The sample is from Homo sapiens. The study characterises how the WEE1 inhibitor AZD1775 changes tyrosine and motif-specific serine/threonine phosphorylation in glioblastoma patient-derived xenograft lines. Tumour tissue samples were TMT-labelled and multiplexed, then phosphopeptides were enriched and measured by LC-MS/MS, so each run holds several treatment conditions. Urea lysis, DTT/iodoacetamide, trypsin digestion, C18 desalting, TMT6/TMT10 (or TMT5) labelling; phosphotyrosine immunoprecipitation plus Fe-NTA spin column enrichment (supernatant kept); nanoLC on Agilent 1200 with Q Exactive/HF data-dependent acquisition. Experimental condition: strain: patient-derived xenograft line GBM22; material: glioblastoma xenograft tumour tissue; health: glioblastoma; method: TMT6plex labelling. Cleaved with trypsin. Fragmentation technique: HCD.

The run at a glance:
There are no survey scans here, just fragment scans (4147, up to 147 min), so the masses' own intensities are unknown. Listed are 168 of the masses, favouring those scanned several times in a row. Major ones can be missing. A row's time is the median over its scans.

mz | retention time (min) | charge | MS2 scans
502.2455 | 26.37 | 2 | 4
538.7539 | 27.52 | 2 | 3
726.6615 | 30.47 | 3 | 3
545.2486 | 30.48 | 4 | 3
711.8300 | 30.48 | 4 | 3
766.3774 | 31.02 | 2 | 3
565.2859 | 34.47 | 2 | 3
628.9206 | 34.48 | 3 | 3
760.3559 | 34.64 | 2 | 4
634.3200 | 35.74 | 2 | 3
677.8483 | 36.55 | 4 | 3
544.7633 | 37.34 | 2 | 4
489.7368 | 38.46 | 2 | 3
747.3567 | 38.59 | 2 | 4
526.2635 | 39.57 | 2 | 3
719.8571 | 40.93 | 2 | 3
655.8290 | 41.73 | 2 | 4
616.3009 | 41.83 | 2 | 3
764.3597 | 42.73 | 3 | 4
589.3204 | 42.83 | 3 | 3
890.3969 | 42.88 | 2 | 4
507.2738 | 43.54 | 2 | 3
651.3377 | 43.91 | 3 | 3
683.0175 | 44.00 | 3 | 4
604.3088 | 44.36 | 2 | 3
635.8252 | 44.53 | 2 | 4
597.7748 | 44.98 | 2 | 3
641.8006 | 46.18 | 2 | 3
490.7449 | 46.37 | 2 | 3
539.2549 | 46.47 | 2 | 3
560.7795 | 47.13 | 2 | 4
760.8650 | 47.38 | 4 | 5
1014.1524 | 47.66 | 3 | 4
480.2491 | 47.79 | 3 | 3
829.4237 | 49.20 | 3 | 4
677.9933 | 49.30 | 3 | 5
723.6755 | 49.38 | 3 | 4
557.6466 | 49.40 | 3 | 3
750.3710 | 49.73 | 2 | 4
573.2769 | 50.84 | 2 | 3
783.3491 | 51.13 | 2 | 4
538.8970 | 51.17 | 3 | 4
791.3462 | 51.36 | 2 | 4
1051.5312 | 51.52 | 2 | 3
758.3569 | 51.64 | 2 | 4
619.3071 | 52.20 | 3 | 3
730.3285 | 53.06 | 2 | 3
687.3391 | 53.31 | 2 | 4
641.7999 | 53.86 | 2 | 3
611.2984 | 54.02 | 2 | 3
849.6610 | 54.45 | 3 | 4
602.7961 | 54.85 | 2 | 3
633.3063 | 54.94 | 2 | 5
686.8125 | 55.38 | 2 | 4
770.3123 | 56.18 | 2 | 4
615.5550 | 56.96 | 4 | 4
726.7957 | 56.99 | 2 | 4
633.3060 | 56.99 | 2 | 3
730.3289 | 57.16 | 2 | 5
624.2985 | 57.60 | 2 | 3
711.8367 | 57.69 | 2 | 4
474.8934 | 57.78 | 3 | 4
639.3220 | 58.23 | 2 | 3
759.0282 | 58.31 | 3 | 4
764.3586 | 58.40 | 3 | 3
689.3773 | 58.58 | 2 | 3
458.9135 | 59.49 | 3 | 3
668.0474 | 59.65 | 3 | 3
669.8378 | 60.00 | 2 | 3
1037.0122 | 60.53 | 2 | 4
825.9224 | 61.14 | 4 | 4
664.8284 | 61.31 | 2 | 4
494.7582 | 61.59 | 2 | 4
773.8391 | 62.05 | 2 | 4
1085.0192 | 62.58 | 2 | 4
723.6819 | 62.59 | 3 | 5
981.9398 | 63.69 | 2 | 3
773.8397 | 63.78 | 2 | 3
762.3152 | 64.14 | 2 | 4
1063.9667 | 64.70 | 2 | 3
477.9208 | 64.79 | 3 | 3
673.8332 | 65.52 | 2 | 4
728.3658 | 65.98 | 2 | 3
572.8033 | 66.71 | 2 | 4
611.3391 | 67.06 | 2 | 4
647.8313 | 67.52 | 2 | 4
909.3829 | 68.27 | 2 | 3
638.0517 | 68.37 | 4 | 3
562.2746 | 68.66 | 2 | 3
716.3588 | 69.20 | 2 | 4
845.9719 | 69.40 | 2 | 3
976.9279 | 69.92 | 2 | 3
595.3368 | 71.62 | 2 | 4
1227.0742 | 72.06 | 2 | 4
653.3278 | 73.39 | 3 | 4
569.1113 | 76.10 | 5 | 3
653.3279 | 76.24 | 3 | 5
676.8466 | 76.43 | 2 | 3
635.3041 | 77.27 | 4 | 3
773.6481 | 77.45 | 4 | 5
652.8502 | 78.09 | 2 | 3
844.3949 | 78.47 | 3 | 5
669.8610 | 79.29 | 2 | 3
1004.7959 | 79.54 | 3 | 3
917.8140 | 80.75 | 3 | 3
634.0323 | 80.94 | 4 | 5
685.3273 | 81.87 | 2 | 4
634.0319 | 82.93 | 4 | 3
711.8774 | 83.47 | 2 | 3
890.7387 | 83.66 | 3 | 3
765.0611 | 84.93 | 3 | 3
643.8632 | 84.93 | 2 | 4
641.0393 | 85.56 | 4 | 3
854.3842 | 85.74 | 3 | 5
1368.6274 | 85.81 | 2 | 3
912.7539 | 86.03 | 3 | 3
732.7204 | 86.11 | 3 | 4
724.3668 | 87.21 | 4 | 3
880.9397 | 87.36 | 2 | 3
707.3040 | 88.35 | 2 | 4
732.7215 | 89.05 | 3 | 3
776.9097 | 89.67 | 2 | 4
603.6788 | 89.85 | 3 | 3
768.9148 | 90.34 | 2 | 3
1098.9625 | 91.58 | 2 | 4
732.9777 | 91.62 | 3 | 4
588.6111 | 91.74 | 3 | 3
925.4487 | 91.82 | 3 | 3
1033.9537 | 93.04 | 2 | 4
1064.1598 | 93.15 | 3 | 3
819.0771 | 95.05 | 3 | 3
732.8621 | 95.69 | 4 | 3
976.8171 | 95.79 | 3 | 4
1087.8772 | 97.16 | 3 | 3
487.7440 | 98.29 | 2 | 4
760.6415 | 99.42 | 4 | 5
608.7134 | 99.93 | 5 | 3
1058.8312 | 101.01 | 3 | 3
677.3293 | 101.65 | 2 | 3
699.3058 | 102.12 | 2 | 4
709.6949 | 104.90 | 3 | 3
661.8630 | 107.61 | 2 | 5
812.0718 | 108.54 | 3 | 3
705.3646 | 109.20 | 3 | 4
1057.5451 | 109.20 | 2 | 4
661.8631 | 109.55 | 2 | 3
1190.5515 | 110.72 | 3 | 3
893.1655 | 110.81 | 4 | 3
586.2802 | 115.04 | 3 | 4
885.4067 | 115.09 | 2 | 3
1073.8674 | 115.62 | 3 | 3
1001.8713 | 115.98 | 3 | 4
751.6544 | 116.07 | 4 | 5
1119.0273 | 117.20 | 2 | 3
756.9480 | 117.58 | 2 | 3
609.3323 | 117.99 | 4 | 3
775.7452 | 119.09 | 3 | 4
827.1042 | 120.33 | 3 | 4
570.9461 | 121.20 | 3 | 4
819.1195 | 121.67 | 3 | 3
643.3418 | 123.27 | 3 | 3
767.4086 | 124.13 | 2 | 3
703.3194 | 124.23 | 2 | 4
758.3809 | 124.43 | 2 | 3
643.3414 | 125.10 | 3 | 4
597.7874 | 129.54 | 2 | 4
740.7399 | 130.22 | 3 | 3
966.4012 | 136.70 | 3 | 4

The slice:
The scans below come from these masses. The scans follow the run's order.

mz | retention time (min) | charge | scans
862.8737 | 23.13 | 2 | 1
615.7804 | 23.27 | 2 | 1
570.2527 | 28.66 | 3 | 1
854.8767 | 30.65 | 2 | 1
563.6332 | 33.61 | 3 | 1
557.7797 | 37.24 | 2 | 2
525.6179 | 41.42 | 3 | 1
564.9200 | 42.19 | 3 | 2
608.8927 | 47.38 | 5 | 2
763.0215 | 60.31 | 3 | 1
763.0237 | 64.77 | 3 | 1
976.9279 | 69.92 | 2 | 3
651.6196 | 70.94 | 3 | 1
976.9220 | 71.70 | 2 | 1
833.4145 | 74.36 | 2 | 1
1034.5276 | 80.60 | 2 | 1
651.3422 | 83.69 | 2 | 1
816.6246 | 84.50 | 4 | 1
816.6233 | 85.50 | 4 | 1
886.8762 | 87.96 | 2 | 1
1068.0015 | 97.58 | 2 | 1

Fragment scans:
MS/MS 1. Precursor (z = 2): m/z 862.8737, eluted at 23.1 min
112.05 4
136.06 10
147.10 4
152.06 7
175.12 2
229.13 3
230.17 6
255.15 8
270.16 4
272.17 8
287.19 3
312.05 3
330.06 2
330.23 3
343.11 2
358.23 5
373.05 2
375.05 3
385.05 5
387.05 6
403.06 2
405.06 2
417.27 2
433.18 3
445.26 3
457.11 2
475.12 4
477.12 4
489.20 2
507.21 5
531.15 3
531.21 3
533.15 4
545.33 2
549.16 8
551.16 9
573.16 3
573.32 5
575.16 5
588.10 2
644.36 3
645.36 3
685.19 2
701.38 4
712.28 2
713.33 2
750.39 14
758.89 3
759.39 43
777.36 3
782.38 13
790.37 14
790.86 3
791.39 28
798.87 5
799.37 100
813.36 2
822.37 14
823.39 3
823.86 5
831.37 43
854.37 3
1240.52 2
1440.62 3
What it could be:
1. (tmt)-GASQAGM(ox)TGY(ph)GM(ox)PR - 75%
2. (tmt)-GASQAGM(ox)T(ph)GYGM(ox)PR - 25%
Fragment matches (first sequence):
* 175.12 = y1
* 272.17 = y2
* 287.19 = b1
* 358.23 = b2
* 445.26 = b3
* 573.32 = b4
* 644.36 = b5
* 701.38 = b6
* 255.15 = y2-17
* 712.28 = y6-64
* 330.23 = a2
* 417.27 = a3
* 545.33 = a4
* 230.17 = tag ion

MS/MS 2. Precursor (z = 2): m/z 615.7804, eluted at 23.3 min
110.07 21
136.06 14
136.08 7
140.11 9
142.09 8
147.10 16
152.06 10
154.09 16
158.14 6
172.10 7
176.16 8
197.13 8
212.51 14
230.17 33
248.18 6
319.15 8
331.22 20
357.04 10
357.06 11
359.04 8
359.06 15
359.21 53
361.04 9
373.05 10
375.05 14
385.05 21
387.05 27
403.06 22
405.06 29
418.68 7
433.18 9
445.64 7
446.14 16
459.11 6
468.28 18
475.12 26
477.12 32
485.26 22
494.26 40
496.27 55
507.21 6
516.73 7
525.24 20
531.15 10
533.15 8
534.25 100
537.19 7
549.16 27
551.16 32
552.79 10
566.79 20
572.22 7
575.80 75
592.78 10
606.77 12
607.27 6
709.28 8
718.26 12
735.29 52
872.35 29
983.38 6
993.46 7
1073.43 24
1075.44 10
What it could be:
1. (tmt)-EHPY(ph)GRY - 50%
2. (tmt)-EHPYGRY(ph) - 40%
Fragment matches (first sequence):
* 735.29 = y5
* 872.35 = y6
* 359.21 = b1
* 496.27 = b2
* 418.68 = b4^2
* 525.24 = b6^2
* 718.26 = y5-17
* 516.73 = b6-17^2
* 331.22 = a1
* 468.28 = a2
* 566.79 = precursor-98^2
* 606.77 = precursor-18^2
* 607.27 = precursor-17^2
* 110.07 = immonium H
* 136.08 = immonium Y
* 230.17 = tag ion

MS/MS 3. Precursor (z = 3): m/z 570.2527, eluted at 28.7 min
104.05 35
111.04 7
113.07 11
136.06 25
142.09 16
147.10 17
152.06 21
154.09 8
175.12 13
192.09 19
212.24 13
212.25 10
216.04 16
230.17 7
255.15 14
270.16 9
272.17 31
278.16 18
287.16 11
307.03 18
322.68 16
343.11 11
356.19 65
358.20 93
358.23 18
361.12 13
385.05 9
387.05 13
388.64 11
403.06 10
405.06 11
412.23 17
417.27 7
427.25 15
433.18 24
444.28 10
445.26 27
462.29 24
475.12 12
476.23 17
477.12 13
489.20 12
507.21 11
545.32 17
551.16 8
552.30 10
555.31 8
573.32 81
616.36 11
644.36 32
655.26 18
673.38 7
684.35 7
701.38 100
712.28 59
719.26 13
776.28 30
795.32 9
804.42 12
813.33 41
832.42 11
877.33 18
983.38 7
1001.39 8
What it could be:
1. (tmt)-GASQAGMTGY(ph)GM(ox)PR - 99%
Fragment matches:
* 175.12 = y1
* 272.17 = y2
* 476.23 = y4
* 719.26 = y5
* 776.28 = y6
* 388.64 = y6^2
* 877.33 = y7
* 358.23 = b2
* 445.26 = b3
* 573.32 = b4
* 644.36 = b5
* 701.38 = b6
* 832.42 = b7
* 255.15 = y2-17
* 412.23 = y4-64
* 655.26 = y5-64
* 712.28 = y6-64
* 813.33 = y7-64
* 1001.39 = y9-64
* 427.25 = b3-18
* 555.31 = b4-18
* 684.35 = b6-17
* 417.27 = a3
* 545.32 = a4
* 616.36 = a5
* 673.38 = a6
* 804.42 = a7
* 104.05 = immonium M
* 216.04 = immonium Y(ph)
* 230.17 = tag ion

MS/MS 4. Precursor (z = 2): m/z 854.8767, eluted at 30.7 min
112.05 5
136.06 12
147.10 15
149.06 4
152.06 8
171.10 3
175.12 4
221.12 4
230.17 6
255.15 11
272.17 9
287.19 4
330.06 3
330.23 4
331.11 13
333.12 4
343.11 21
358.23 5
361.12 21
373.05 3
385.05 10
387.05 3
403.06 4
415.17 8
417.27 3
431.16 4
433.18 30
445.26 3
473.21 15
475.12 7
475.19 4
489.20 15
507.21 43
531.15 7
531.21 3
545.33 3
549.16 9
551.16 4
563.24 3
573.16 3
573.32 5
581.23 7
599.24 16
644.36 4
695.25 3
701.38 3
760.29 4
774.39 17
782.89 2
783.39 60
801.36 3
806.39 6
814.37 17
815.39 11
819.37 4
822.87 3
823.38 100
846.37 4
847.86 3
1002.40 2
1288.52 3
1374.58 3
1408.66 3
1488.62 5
The same neutral mass as scan 3, at another charge, but 2 min later. A modification may sit on another residue here, which would move the fragments between the two sites. Recurring here: scan 3's b2, b3, b4, b5, b6, y1 and y2.
What it could be:
1. (tmt)-GASQAGM(ox)TGY(ph)GMPR - 90%
Fragment matches:
* 175.12 = y1
* 272.17 = y2
* 760.29 = y6
* 287.19 = b1
* 358.23 = b2
* 445.26 = b3
* 573.32 = b4
* 644.36 = b5
* 701.38 = b6
* 255.15 = y2-17
* 1288.52 = b11-18
* 330.23 = a2
* 417.27 = a3
* 545.33 = a4
* 822.87 = precursor-64^2
* 846.37 = precursor-17^2
* 230.17 = tag ion

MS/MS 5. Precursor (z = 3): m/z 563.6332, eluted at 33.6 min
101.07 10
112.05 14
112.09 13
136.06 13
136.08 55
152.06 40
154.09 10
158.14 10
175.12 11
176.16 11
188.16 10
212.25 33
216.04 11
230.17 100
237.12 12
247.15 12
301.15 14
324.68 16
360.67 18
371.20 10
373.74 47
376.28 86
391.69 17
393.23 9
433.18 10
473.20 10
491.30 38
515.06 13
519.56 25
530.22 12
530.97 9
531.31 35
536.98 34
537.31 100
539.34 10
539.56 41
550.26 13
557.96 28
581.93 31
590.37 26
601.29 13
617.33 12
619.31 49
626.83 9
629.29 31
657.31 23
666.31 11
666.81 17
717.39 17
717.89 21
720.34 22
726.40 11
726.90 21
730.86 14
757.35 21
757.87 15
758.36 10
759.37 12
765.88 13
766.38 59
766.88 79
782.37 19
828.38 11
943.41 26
What it could be:
1. (tmt)-Y(ph)GVQADRVDK(tmt) - 99%
Fragment matches:
* 376.28 = y1
* 491.30 = y2
* 590.37 = y3
* 373.74 = y4^2
* 473.20 = b1
* 530.22 = b2
* 629.29 = b3
* 757.35 = b4
* 828.38 = b5
* 943.41 = b6
* 550.26 = b7^2
* 657.31 = b9^2
* 601.29 = a3
* 530.97 = precursor-98^3
* 557.96 = precursor-17^3
* 371.20 = internal DRV
* 101.07 = immonium Q
* 112.09 = immonium R-17
* 136.08 = immonium Y
* 216.04 = immonium Y(ph)
* 230.17 = tag ion

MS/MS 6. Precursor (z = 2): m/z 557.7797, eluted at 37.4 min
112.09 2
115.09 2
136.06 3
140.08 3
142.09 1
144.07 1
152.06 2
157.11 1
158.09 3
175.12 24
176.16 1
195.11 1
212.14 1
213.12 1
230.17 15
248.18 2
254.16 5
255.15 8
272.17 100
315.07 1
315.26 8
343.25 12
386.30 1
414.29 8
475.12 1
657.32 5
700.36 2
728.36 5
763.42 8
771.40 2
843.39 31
What it could be:
1. (tmt)-IAY(ph)ADPR - 99%
Fragment matches:
* 175.12 = y1
* 272.17 = y2
* 343.25 = b1
* 414.29 = b2
* 657.32 = b3
* 728.36 = b4
* 843.39 = b5
* 157.11 = y1-18
* 158.09 = y1-17
* 254.16 = y2-18
* 255.15 = y2-17
* 315.26 = a1
* 386.30 = a2
* 700.36 = a4
* 315.07 = internal AY(ph)
* 112.09 = immonium R-17
* 230.17 = tag ion

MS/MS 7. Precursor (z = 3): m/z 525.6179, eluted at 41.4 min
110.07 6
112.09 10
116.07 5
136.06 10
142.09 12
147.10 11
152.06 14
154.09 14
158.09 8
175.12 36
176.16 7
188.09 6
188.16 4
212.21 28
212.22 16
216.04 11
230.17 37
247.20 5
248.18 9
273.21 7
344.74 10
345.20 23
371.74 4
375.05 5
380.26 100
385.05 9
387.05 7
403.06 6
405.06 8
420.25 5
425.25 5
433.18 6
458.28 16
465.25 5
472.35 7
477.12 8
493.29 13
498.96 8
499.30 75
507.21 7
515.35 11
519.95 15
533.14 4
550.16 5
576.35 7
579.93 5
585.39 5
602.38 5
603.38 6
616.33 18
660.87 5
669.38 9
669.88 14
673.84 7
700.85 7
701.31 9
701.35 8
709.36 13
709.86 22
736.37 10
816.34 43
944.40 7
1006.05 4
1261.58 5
What it could be:
1. (tmt)-DLY(ph)DAGVK(tmt)R - 99%
Fragment matches:
* 175.12 = y1
* 344.74 = y4^2
* 380.26 = y5^2
* 345.20 = b1
* 458.28 = b2
* 701.31 = b3
* 816.34 = b4
* 944.40 = b6
* 158.09 = y1-17
* 515.35 = y2-17
* 371.74 = y5-17^2
* 519.95 = precursor-17^3
* 585.39 = internal AGVK(tmt)
* 112.09 = immonium R-17
* 216.04 = immonium Y(ph)
* 230.17 = tag ion

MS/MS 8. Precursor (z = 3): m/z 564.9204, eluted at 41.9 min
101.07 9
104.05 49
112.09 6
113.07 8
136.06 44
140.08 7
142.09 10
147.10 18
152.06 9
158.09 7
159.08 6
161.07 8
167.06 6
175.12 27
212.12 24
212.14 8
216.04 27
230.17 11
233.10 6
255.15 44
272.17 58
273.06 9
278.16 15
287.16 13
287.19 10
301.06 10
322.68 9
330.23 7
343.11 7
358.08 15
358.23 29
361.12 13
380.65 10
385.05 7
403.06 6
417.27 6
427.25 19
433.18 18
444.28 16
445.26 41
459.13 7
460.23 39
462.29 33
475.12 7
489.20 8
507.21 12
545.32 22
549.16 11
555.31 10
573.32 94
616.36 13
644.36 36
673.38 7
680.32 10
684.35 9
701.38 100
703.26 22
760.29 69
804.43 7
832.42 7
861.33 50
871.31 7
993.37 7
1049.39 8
Against scan 3, this peptide measures about 16.00 Da lighter. Recurring here: that scan's b2, b3, b4, b5, b6, b7, y1 and y2. Shifted by that mass, divided by the ion's charge: scan 3's y4 to 460.23, y5 to 703.26, y6 to 760.29, y6^2 to 380.65, y7 to 861.33.
What it could be:
1. (tmt)-GASQAGMTGY(ph)GMPR - 99%
Fragment matches:
* 175.12 = y1
* 272.17 = y2
* 460.23 = y4
* 703.26 = y5
* 760.29 = y6
* 380.65 = y6^2
* 861.33 = y7
* 1049.39 = y9
* 287.19 = b1
* 358.23 = b2
* 445.26 = b3
* 573.32 = b4
* 644.36 = b5
* 701.38 = b6
* 832.42 = b7
* 158.09 = y1-17
* 255.15 = y2-17
* 427.25 = b3-18
* 555.31 = b4-18
* 684.35 = b6-17
* 330.23 = a2
* 417.27 = a3
* 545.32 = a4
* 616.36 = a5
* 673.38 = a6
* 804.43 = a7
* 159.08 = internal AS
* 233.10 = internal MT
* 273.06 = internal GY(ph)-28
* 301.06 = internal GY(ph)
* 358.08 = internal GY(ph)G
* 459.13 = internal TGY(ph)G
* 101.07 = immonium Q
* 104.05 = immonium M
* 112.09 = immonium R-17
* 216.04 = immonium Y(ph)
* 230.17 = tag ion

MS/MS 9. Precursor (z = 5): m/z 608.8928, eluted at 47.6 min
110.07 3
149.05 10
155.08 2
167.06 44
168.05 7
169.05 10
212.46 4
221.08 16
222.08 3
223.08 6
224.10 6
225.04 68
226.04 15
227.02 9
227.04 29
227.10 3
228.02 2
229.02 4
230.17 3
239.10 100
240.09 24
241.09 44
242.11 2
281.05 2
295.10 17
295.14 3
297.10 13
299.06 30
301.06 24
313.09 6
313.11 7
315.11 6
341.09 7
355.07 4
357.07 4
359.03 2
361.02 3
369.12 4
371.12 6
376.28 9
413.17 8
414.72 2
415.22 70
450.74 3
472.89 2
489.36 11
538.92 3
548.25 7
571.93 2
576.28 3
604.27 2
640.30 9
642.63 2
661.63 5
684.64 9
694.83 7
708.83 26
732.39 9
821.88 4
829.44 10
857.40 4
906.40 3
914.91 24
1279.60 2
What it could be:
1. (tmt)-YC(cam)RPESQEHPEADPGSAAPY(ph)LK(tmt) - 99%
Fragment matches:
* 376.28 = y1
* 489.36 = y2
* 732.39 = y3
* 829.44 = y4
* 415.22 = y4^2
* 450.74 = y5^2
* 1279.60 = b8
* 640.30 = b8^2
* 708.83 = b9^2
* 472.89 = b9^3
* 821.88 = b11^2
* 548.25 = b11^3
* 857.40 = b12^2
* 571.93 = b12^3
* 914.91 = b13^2
* 642.63 = b14^3
* 661.63 = b15^3
* 906.40 = b13-17^2
* 224.10 = internal PGS-18
* 242.11 = internal PGS
* 413.17 = internal PEAD
* 110.07 = immonium H
* 230.17 = tag ion

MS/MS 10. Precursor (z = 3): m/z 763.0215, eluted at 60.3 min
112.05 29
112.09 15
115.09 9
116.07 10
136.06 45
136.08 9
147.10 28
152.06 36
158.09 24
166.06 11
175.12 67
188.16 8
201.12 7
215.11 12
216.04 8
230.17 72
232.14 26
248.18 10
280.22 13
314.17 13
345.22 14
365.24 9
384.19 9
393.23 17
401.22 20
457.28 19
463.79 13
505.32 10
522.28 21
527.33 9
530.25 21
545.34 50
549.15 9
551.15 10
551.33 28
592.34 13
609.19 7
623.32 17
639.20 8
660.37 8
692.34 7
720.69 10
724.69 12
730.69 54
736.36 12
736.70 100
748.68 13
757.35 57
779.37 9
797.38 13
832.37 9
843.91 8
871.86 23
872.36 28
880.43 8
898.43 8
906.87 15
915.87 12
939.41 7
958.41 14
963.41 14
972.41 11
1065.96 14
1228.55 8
What it could be:
1. (tmt)-YETSSTSAGDRY(ph)DSLLGR - 98%
Fragment matches:
* 175.12 = y1
* 232.14 = y2
* 345.22 = y3
* 545.34 = y5
* 660.37 = y6
* 530.25 = y8^2
* 393.23 = b1
* 522.28 = b2
* 623.32 = b3
* 797.38 = b5
* 898.43 = b6
* 1228.55 = b10
* 871.86 = b13^2
* 158.09 = y1-17
* 215.11 = y2-17
* 527.33 = y5-18
* 692.34 = b4-18
* 779.37 = b5-18
* 880.43 = b6-18
* 963.41 = b15-17^2
* 365.24 = a1
* 757.35 = precursor-17^3
* 112.09 = immonium R-17
* 136.08 = immonium Y
* 216.04 = immonium Y(ph)
* 230.17 = tag ion
* 872.36 = b13^2+i

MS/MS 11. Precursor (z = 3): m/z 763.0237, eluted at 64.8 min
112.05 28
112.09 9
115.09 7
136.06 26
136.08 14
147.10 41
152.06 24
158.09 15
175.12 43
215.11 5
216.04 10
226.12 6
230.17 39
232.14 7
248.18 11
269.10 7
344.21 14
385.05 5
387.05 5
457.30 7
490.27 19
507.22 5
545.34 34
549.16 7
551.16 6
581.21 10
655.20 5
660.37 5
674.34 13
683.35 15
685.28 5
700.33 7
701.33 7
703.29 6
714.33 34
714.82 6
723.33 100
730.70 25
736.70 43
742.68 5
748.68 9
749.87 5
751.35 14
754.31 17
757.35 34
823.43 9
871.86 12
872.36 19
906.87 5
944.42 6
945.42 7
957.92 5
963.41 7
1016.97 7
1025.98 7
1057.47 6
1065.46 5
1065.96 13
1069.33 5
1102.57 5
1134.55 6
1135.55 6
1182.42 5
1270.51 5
The same precursor as scan 10, but 4 min later. A modification may sit on another residue here, which would move the fragments between the two sites. Shared peaks include that scan's b13^2, y1, y2, y5 and y6.
What it could be:
1. (tmt)-Y(ph)ETSSTSAGDRYDSLLGR - 50%
2. (tmt)-YET(ph)SSTSAGDRYDSLLGR - 30%
Fragment matches (first sequence):
* 175.12 = y1
* 232.14 = y2
* 545.34 = y5
* 660.37 = y6
* 823.43 = y7
* 490.27 = y8^2
* 703.29 = b3
* 871.86 = b13^2
* 158.09 = y1-17
* 215.11 = y2-17
* 1134.55 = y10-17
* 685.28 = b3-18
* 963.41 = b15-17^2
* 757.35 = precursor-17^3
* 112.09 = immonium R-17
* 136.08 = immonium Y
* 216.04 = immonium Y(ph)
* 230.17 = tag ion
* 872.36 = b13^2+i
* 1135.55 = y10-17+i

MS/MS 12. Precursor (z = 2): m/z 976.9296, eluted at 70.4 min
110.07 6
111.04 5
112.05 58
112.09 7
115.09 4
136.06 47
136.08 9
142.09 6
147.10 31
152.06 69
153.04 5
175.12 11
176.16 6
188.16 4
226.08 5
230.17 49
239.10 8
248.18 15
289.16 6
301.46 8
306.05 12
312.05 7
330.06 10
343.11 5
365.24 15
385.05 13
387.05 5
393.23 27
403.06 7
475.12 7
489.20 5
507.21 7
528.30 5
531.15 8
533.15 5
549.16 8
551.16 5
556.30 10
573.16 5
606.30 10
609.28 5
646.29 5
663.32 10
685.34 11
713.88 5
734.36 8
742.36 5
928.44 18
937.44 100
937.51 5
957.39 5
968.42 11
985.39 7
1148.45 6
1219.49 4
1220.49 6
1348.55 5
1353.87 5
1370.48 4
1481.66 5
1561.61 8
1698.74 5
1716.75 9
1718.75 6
What it could be:
1. (tmt)-YYEGY(ph)YAAGPGYGGR - 95%
Fragment matches:
* 175.12 = y1
* 289.16 = y3
* 606.30 = y6
* 663.32 = y7
* 734.36 = y8
* 393.23 = b1
* 556.30 = b2
* 685.34 = b3
* 742.36 = b4
* 985.39 = b5
* 1148.45 = b6
* 1219.49 = b7
* 646.29 = y7-17
* 365.24 = a1
* 528.30 = a2
* 957.39 = a5
* 968.42 = precursor-17^2
* 112.09 = immonium R-17
* 136.08 = immonium Y
* 230.17 = tag ion
* 1220.49 = b7+i

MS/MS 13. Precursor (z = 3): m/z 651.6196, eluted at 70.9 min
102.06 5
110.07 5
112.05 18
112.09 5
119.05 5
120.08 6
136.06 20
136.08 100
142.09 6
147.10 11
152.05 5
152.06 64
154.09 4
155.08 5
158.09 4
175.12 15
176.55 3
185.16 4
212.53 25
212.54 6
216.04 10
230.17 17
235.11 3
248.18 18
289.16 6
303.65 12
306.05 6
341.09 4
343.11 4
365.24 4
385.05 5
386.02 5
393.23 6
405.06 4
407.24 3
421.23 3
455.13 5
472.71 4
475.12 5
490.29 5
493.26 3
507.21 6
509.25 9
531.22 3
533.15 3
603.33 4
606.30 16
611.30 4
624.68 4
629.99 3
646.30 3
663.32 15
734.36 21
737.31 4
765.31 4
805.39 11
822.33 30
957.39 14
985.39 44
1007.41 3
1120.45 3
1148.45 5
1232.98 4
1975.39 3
The same neutral mass as scan 12, at another charge. A modification may sit on another residue here, which would move the fragments between the two sites. Shared peaks include scan 12's b1, b5, b6, y1, y3, y6, y7 and y8.
What it could be:
1. (tmt)-YY(ph)EGYYAAGPGYGGR - 98%
Fragment matches:
* 175.12 = y1
* 289.16 = y3
* 509.25 = y5
* 606.30 = y6
* 303.65 = y6^2
* 663.32 = y7
* 734.36 = y8
* 805.39 = y9
* 393.23 = b1
* 765.31 = b3
* 822.33 = b4
* 985.39 = b5
* 1148.45 = b6
* 158.09 = y1-17
* 646.30 = y7-17
* 365.24 = a1
* 737.31 = a3
* 957.39 = a5
* 1120.45 = a6
* 155.08 = internal GP
* 235.11 = internal YA
* 102.06 = immonium E
* 112.09 = immonium R-17
* 136.08 = immonium Y
* 216.04 = immonium Y(ph)
* 230.17 = tag ion

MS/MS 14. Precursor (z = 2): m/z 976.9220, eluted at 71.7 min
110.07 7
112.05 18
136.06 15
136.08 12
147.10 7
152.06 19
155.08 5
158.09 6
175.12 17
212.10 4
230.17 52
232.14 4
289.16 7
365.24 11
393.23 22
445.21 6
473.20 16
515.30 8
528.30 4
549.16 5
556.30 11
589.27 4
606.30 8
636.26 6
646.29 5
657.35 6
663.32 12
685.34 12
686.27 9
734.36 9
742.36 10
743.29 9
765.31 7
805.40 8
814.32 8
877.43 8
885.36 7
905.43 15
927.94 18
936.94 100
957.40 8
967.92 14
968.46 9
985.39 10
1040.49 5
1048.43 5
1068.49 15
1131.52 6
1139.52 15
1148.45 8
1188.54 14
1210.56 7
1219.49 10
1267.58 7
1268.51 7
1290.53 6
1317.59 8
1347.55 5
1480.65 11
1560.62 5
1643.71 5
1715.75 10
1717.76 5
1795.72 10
The same neutral mass as scan 13, at another charge. Recurring here: scan 13's b5, b6, y1, y3, y6, y7, y8 and y9.
What it could be:
1. (tmt)-YY(ph)EGYYAAGPGYGGR - 50%
2. (tmt)-Y(ph)YEGYYAAGPGYGGR - 25%
3. (tmt)-YYEGYY(ph)AAGPGYGGR - 5%
Fragment matches (first sequence):
* 175.12 = y1
* 232.14 = y2
* 289.16 = y3
* 606.30 = y6
* 663.32 = y7
* 734.36 = y8
* 805.40 = y9
* 968.46 = y10
* 1131.52 = y11
* 1188.54 = y12
* 1317.59 = y13
* 1560.62 = y14
* 393.23 = b1
* 636.26 = b2
* 765.31 = b3
* 985.39 = b5
* 1148.45 = b6
* 1219.49 = b7
* 1290.53 = b8
* 1347.55 = b9
* 158.09 = y1-17
* 589.27 = y6-17
* 646.29 = y7-17
* 365.24 = a1
* 957.40 = a5
* 927.94 = precursor-98^2
* 967.92 = precursor-18^2
* 212.10 = internal GPG
* 136.08 = immonium Y
* 230.17 = tag ion

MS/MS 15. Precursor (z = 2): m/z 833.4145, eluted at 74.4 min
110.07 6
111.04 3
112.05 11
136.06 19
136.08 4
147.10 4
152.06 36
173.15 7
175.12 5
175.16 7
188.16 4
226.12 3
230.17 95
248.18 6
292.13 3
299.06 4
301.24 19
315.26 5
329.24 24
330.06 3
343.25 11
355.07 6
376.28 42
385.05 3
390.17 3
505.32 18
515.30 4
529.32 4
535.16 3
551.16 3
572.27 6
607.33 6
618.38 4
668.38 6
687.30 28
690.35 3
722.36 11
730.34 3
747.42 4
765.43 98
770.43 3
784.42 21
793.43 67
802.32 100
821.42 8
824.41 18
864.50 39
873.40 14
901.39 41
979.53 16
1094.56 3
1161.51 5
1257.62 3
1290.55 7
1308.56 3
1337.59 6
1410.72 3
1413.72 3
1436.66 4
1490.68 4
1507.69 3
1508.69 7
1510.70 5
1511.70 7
What it could be:
1. (tmt)-VY(ph)DDVPYEK(tmt) - 99%
Fragment matches:
* 376.28 = y1
* 505.32 = y2
* 668.38 = y3
* 765.43 = y4
* 864.50 = y5
* 979.53 = y6
* 1094.56 = y7
* 1337.59 = y8
* 329.24 = b1
* 572.27 = b2
* 687.30 = b3
* 802.32 = b4
* 901.39 = b5
* 1161.51 = b7
* 1290.55 = b8
* 747.42 = y4-18
* 301.24 = a1
* 873.40 = a5
* 784.42 = precursor-98^2
* 824.41 = precursor-18^2
* 390.17 = internal PYE
* 136.08 = immonium Y
* 230.17 = tag ion

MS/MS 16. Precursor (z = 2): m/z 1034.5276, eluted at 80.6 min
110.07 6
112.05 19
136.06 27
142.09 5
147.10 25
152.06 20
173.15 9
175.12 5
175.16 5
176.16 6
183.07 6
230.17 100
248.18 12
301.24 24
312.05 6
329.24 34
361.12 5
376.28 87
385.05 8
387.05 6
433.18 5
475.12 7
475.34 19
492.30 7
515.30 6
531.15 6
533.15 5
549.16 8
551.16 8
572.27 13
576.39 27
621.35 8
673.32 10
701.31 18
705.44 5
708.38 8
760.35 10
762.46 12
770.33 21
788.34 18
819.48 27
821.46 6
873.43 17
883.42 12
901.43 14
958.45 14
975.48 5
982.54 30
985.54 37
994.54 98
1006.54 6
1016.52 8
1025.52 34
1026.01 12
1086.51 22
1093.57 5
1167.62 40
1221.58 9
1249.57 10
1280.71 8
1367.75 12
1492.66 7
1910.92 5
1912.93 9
What it could be:
1. (tmt)-VY(ph)ESIGQYGGETVK(tmt) - 99%
Fragment matches:
* 376.28 = y1
* 475.34 = y2
* 576.39 = y3
* 705.44 = y4
* 762.46 = y5
* 819.48 = y6
* 982.54 = y7
* 1167.62 = y9
* 1280.71 = y10
* 1367.75 = y11
* 329.24 = b1
* 572.27 = b2
* 701.31 = b3
* 788.34 = b4
* 901.43 = b5
* 958.45 = b6
* 1086.51 = b7
* 1249.57 = b8
* 1492.66 = b11
* 1093.57 = y8-17
* 770.33 = b4-18
* 883.42 = b5-18
* 301.24 = a1
* 673.32 = a3
* 760.35 = a4
* 873.43 = a5
* 1221.58 = a8
* 985.54 = precursor-98^2
* 1025.52 = precursor-18^2
* 1026.01 = precursor-17^2
* 230.17 = tag ion

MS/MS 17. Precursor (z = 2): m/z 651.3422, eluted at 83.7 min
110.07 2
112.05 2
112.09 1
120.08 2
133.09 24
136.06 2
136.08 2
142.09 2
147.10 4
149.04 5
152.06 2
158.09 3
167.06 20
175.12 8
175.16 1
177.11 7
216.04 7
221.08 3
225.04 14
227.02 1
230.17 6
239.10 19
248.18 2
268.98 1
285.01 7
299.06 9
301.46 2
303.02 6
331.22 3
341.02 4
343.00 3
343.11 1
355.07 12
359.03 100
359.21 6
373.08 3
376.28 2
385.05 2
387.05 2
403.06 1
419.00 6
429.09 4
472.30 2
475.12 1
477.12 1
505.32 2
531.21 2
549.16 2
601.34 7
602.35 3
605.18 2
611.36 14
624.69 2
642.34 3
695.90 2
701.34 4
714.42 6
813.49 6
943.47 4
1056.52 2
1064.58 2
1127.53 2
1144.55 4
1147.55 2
What it could be:
1. (tmt)-ELELVY(ph)AR - 90%
Fragment matches:
* 175.12 = y1
* 701.34 = y5
* 943.47 = y7
* 359.21 = b1
* 472.30 = b2
* 601.34 = b3
* 714.42 = b4
* 813.49 = b5
* 1056.52 = b6
* 158.09 = y1-17
* 331.22 = a1
* 602.35 = precursor-98^2
* 642.34 = precursor-18^2
* 112.09 = immonium R-17
* 136.08 = immonium Y
* 216.04 = immonium Y(ph)
* 230.17 = tag ion

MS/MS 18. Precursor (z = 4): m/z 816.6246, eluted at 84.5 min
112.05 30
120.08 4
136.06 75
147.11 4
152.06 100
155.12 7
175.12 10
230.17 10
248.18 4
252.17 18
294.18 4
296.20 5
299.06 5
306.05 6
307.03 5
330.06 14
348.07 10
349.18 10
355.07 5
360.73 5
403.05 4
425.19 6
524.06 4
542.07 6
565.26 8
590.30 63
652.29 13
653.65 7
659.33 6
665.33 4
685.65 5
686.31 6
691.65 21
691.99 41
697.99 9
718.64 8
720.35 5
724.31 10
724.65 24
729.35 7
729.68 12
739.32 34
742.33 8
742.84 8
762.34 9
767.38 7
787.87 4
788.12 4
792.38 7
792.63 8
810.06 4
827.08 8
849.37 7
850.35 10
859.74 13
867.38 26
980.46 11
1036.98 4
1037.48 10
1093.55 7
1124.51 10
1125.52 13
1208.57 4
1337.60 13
What it could be:
1. (tmt)-SSADHRK(tmt)S(ph)Y(ph)EFEDLLQSSSESSR - 95%
Fragment matches:
* 175.12 = y1
* 349.18 = y3
* 565.26 = y5
* 652.29 = y6
* 739.32 = y7
* 867.38 = y8
* 980.46 = y9
* 1093.55 = y10
* 1208.57 = y11
* 590.30 = b4
* 724.31 = b13^3
* 849.37 = y8-18
* 850.35 = y8-17
* 425.19 = y8-18^2
* 1036.98 = b13-98^2
* 120.08 = immonium F
* 230.17 = tag ion
* 724.65 = b13^3+i
* 1037.48 = b13-98^2+i

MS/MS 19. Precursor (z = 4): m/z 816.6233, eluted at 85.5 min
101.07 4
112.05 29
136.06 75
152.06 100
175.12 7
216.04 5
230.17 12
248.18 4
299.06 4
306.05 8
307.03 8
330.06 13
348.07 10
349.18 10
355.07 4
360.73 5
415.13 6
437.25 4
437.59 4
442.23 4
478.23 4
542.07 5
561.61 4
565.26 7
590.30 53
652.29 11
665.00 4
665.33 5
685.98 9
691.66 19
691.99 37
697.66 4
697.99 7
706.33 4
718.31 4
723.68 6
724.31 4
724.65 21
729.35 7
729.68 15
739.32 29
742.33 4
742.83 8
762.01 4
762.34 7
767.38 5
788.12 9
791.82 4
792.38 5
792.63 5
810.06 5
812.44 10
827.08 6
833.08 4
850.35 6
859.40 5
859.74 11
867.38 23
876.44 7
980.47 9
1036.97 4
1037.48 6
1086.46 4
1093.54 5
Same precursor as scan 18. The peaks in common include that scan's y1, y3, y5, y6, y7, y8, y9 and y10.
What it could be:
1. (tmt)-SSADHRK(tmt)S(ph)Y(ph)EFEDLLQSSSESSR - 98%
Fragment matches:
* 175.12 = y1
* 349.18 = y3
* 478.23 = y4
* 565.26 = y5
* 652.29 = y6
* 739.32 = y7
* 867.38 = y8
* 980.47 = y9
* 1093.54 = y10
* 590.30 = b4
* 442.23 = b6^2
* 724.31 = b13^3
* 762.01 = b14^3
* 850.35 = y8-17
* 1036.97 = b13-98^2
* 101.07 = immonium Q
* 216.04 = immonium Y(ph)
* 230.17 = tag ion
* 762.34 = b14^3+i
* 1037.48 = b13-98^2+i

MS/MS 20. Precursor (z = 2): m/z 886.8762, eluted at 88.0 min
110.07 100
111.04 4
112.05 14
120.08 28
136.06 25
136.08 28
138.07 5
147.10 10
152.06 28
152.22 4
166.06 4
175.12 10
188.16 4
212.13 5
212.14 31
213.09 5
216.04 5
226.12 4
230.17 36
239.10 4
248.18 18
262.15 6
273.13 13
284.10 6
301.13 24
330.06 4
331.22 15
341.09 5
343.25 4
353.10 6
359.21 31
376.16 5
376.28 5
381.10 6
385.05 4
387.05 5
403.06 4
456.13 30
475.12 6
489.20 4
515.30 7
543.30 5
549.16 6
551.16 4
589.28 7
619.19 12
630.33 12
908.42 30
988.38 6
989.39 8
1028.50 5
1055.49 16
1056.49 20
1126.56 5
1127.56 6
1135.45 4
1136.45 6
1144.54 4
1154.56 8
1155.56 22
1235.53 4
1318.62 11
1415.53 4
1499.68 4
What it could be:
1. (tmt)-EPSSYDFVY(ph)HYG - 90%
2. (tmt)-EPSSYDFVYHY(ph)G - 5%
Fragment matches (first sequence):
* 239.10 = y2
* 376.16 = y3
* 619.19 = y4
* 359.21 = b1
* 543.30 = b3
* 630.33 = b4
* 908.42 = b6
* 1055.49 = b7
* 1154.56 = b8
* 331.22 = a1
* 515.30 = a3
* 1126.56 = a8
* 110.07 = immonium H
* 120.08 = immonium F
* 136.08 = immonium Y
* 216.04 = immonium Y(ph)
* 230.17 = tag ion
* 1056.49 = b7+i
* 1127.56 = a8+i

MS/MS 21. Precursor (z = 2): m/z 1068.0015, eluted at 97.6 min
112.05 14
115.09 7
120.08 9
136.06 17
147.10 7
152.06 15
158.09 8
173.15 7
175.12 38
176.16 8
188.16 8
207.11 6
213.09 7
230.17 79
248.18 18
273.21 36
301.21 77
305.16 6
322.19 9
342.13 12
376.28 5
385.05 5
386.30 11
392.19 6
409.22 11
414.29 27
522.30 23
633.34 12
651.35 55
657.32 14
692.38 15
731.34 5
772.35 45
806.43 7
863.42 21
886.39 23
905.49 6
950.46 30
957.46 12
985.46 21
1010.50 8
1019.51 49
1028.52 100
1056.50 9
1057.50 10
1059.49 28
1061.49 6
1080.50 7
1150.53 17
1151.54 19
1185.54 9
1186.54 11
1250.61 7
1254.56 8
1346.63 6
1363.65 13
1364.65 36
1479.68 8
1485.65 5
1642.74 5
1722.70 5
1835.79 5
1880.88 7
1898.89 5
What it could be:
1. (tmt)-ALY(ph)DNVAESPDELSFR - 99%
Fragment matches:
* 175.12 = y1
* 322.19 = y2
* 409.22 = y3
* 522.30 = y4
* 651.35 = y5
* 863.42 = y7
* 950.46 = y8
* 1150.53 = y10
* 1363.65 = y12
* 301.21 = b1
* 414.29 = b2
* 657.32 = b3
* 772.35 = b4
* 886.39 = b5
* 985.46 = b6
* 1056.50 = b7
* 1185.54 = b8
* 158.09 = y1-17
* 305.16 = y2-17
* 392.19 = y3-17
* 633.34 = y5-18
* 1061.49 = y9-18
* 1346.63 = y12-17
* 1254.56 = b9-18
* 273.21 = a1
* 386.30 = a2
* 957.46 = a6
* 1059.49 = precursor-17^2
* 213.09 = internal PD
* 342.13 = internal PDE
* 120.08 = immonium F
* 230.17 = tag ion
* 1057.50 = b7+i
* 1151.54 = y10+i
* 1186.54 = b8+i

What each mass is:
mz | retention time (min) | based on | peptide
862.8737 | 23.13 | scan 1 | (tmt)-GASQAGM(ox)TGY(ph)GM(ox)PR (site uncertain)
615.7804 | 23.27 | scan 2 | (tmt)-EHPY(ph)GRY (site uncertain)
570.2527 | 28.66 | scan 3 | (tmt)-GASQAGMTGY(ph)GM(ox)PR
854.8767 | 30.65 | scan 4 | (tmt)-GASQAGM(ox)TGY(ph)GMPR
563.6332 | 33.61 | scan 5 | (tmt)-Y(ph)GVQADRVDK(tmt)
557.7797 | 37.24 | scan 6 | (tmt)-IAY(ph)ADPR
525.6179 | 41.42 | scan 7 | (tmt)-DLY(ph)DAGVK(tmt)R
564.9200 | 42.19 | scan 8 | (tmt)-GASQAGMTGY(ph)GMPR
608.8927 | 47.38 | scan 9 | (tmt)-YC(cam)RPESQEHPEADPGSAAPY(ph)LK(tmt)
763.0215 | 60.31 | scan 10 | (tmt)-YETSSTSAGDRY(ph)DSLLGR
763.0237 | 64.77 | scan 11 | (tmt)-Y(ph)ETSSTSAGDRYDSLLGR (uncertain)
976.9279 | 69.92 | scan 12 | (tmt)-YYEGY(ph)YAAGPGYGGR
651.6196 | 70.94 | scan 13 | (tmt)-YY(ph)EGYYAAGPGYGGR
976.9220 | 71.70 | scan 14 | (tmt)-YY(ph)EGYYAAGPGYGGR (site uncertain)
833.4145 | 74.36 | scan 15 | (tmt)-VY(ph)DDVPYEK(tmt)
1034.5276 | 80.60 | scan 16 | (tmt)-VY(ph)ESIGQYGGETVK(tmt)
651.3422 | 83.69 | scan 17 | (tmt)-ELELVY(ph)AR
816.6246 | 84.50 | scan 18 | (tmt)-SSADHRK(tmt)S(ph)Y(ph)EFEDLLQSSSESSR
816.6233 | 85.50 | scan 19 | (tmt)-SSADHRK(tmt)S(ph)Y(ph)EFEDLLQSSSESSR
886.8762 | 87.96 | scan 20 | (tmt)-EPSSYDFVY(ph)HYG (site uncertain)
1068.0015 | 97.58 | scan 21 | (tmt)-ALY(ph)DNVAESPDELSFR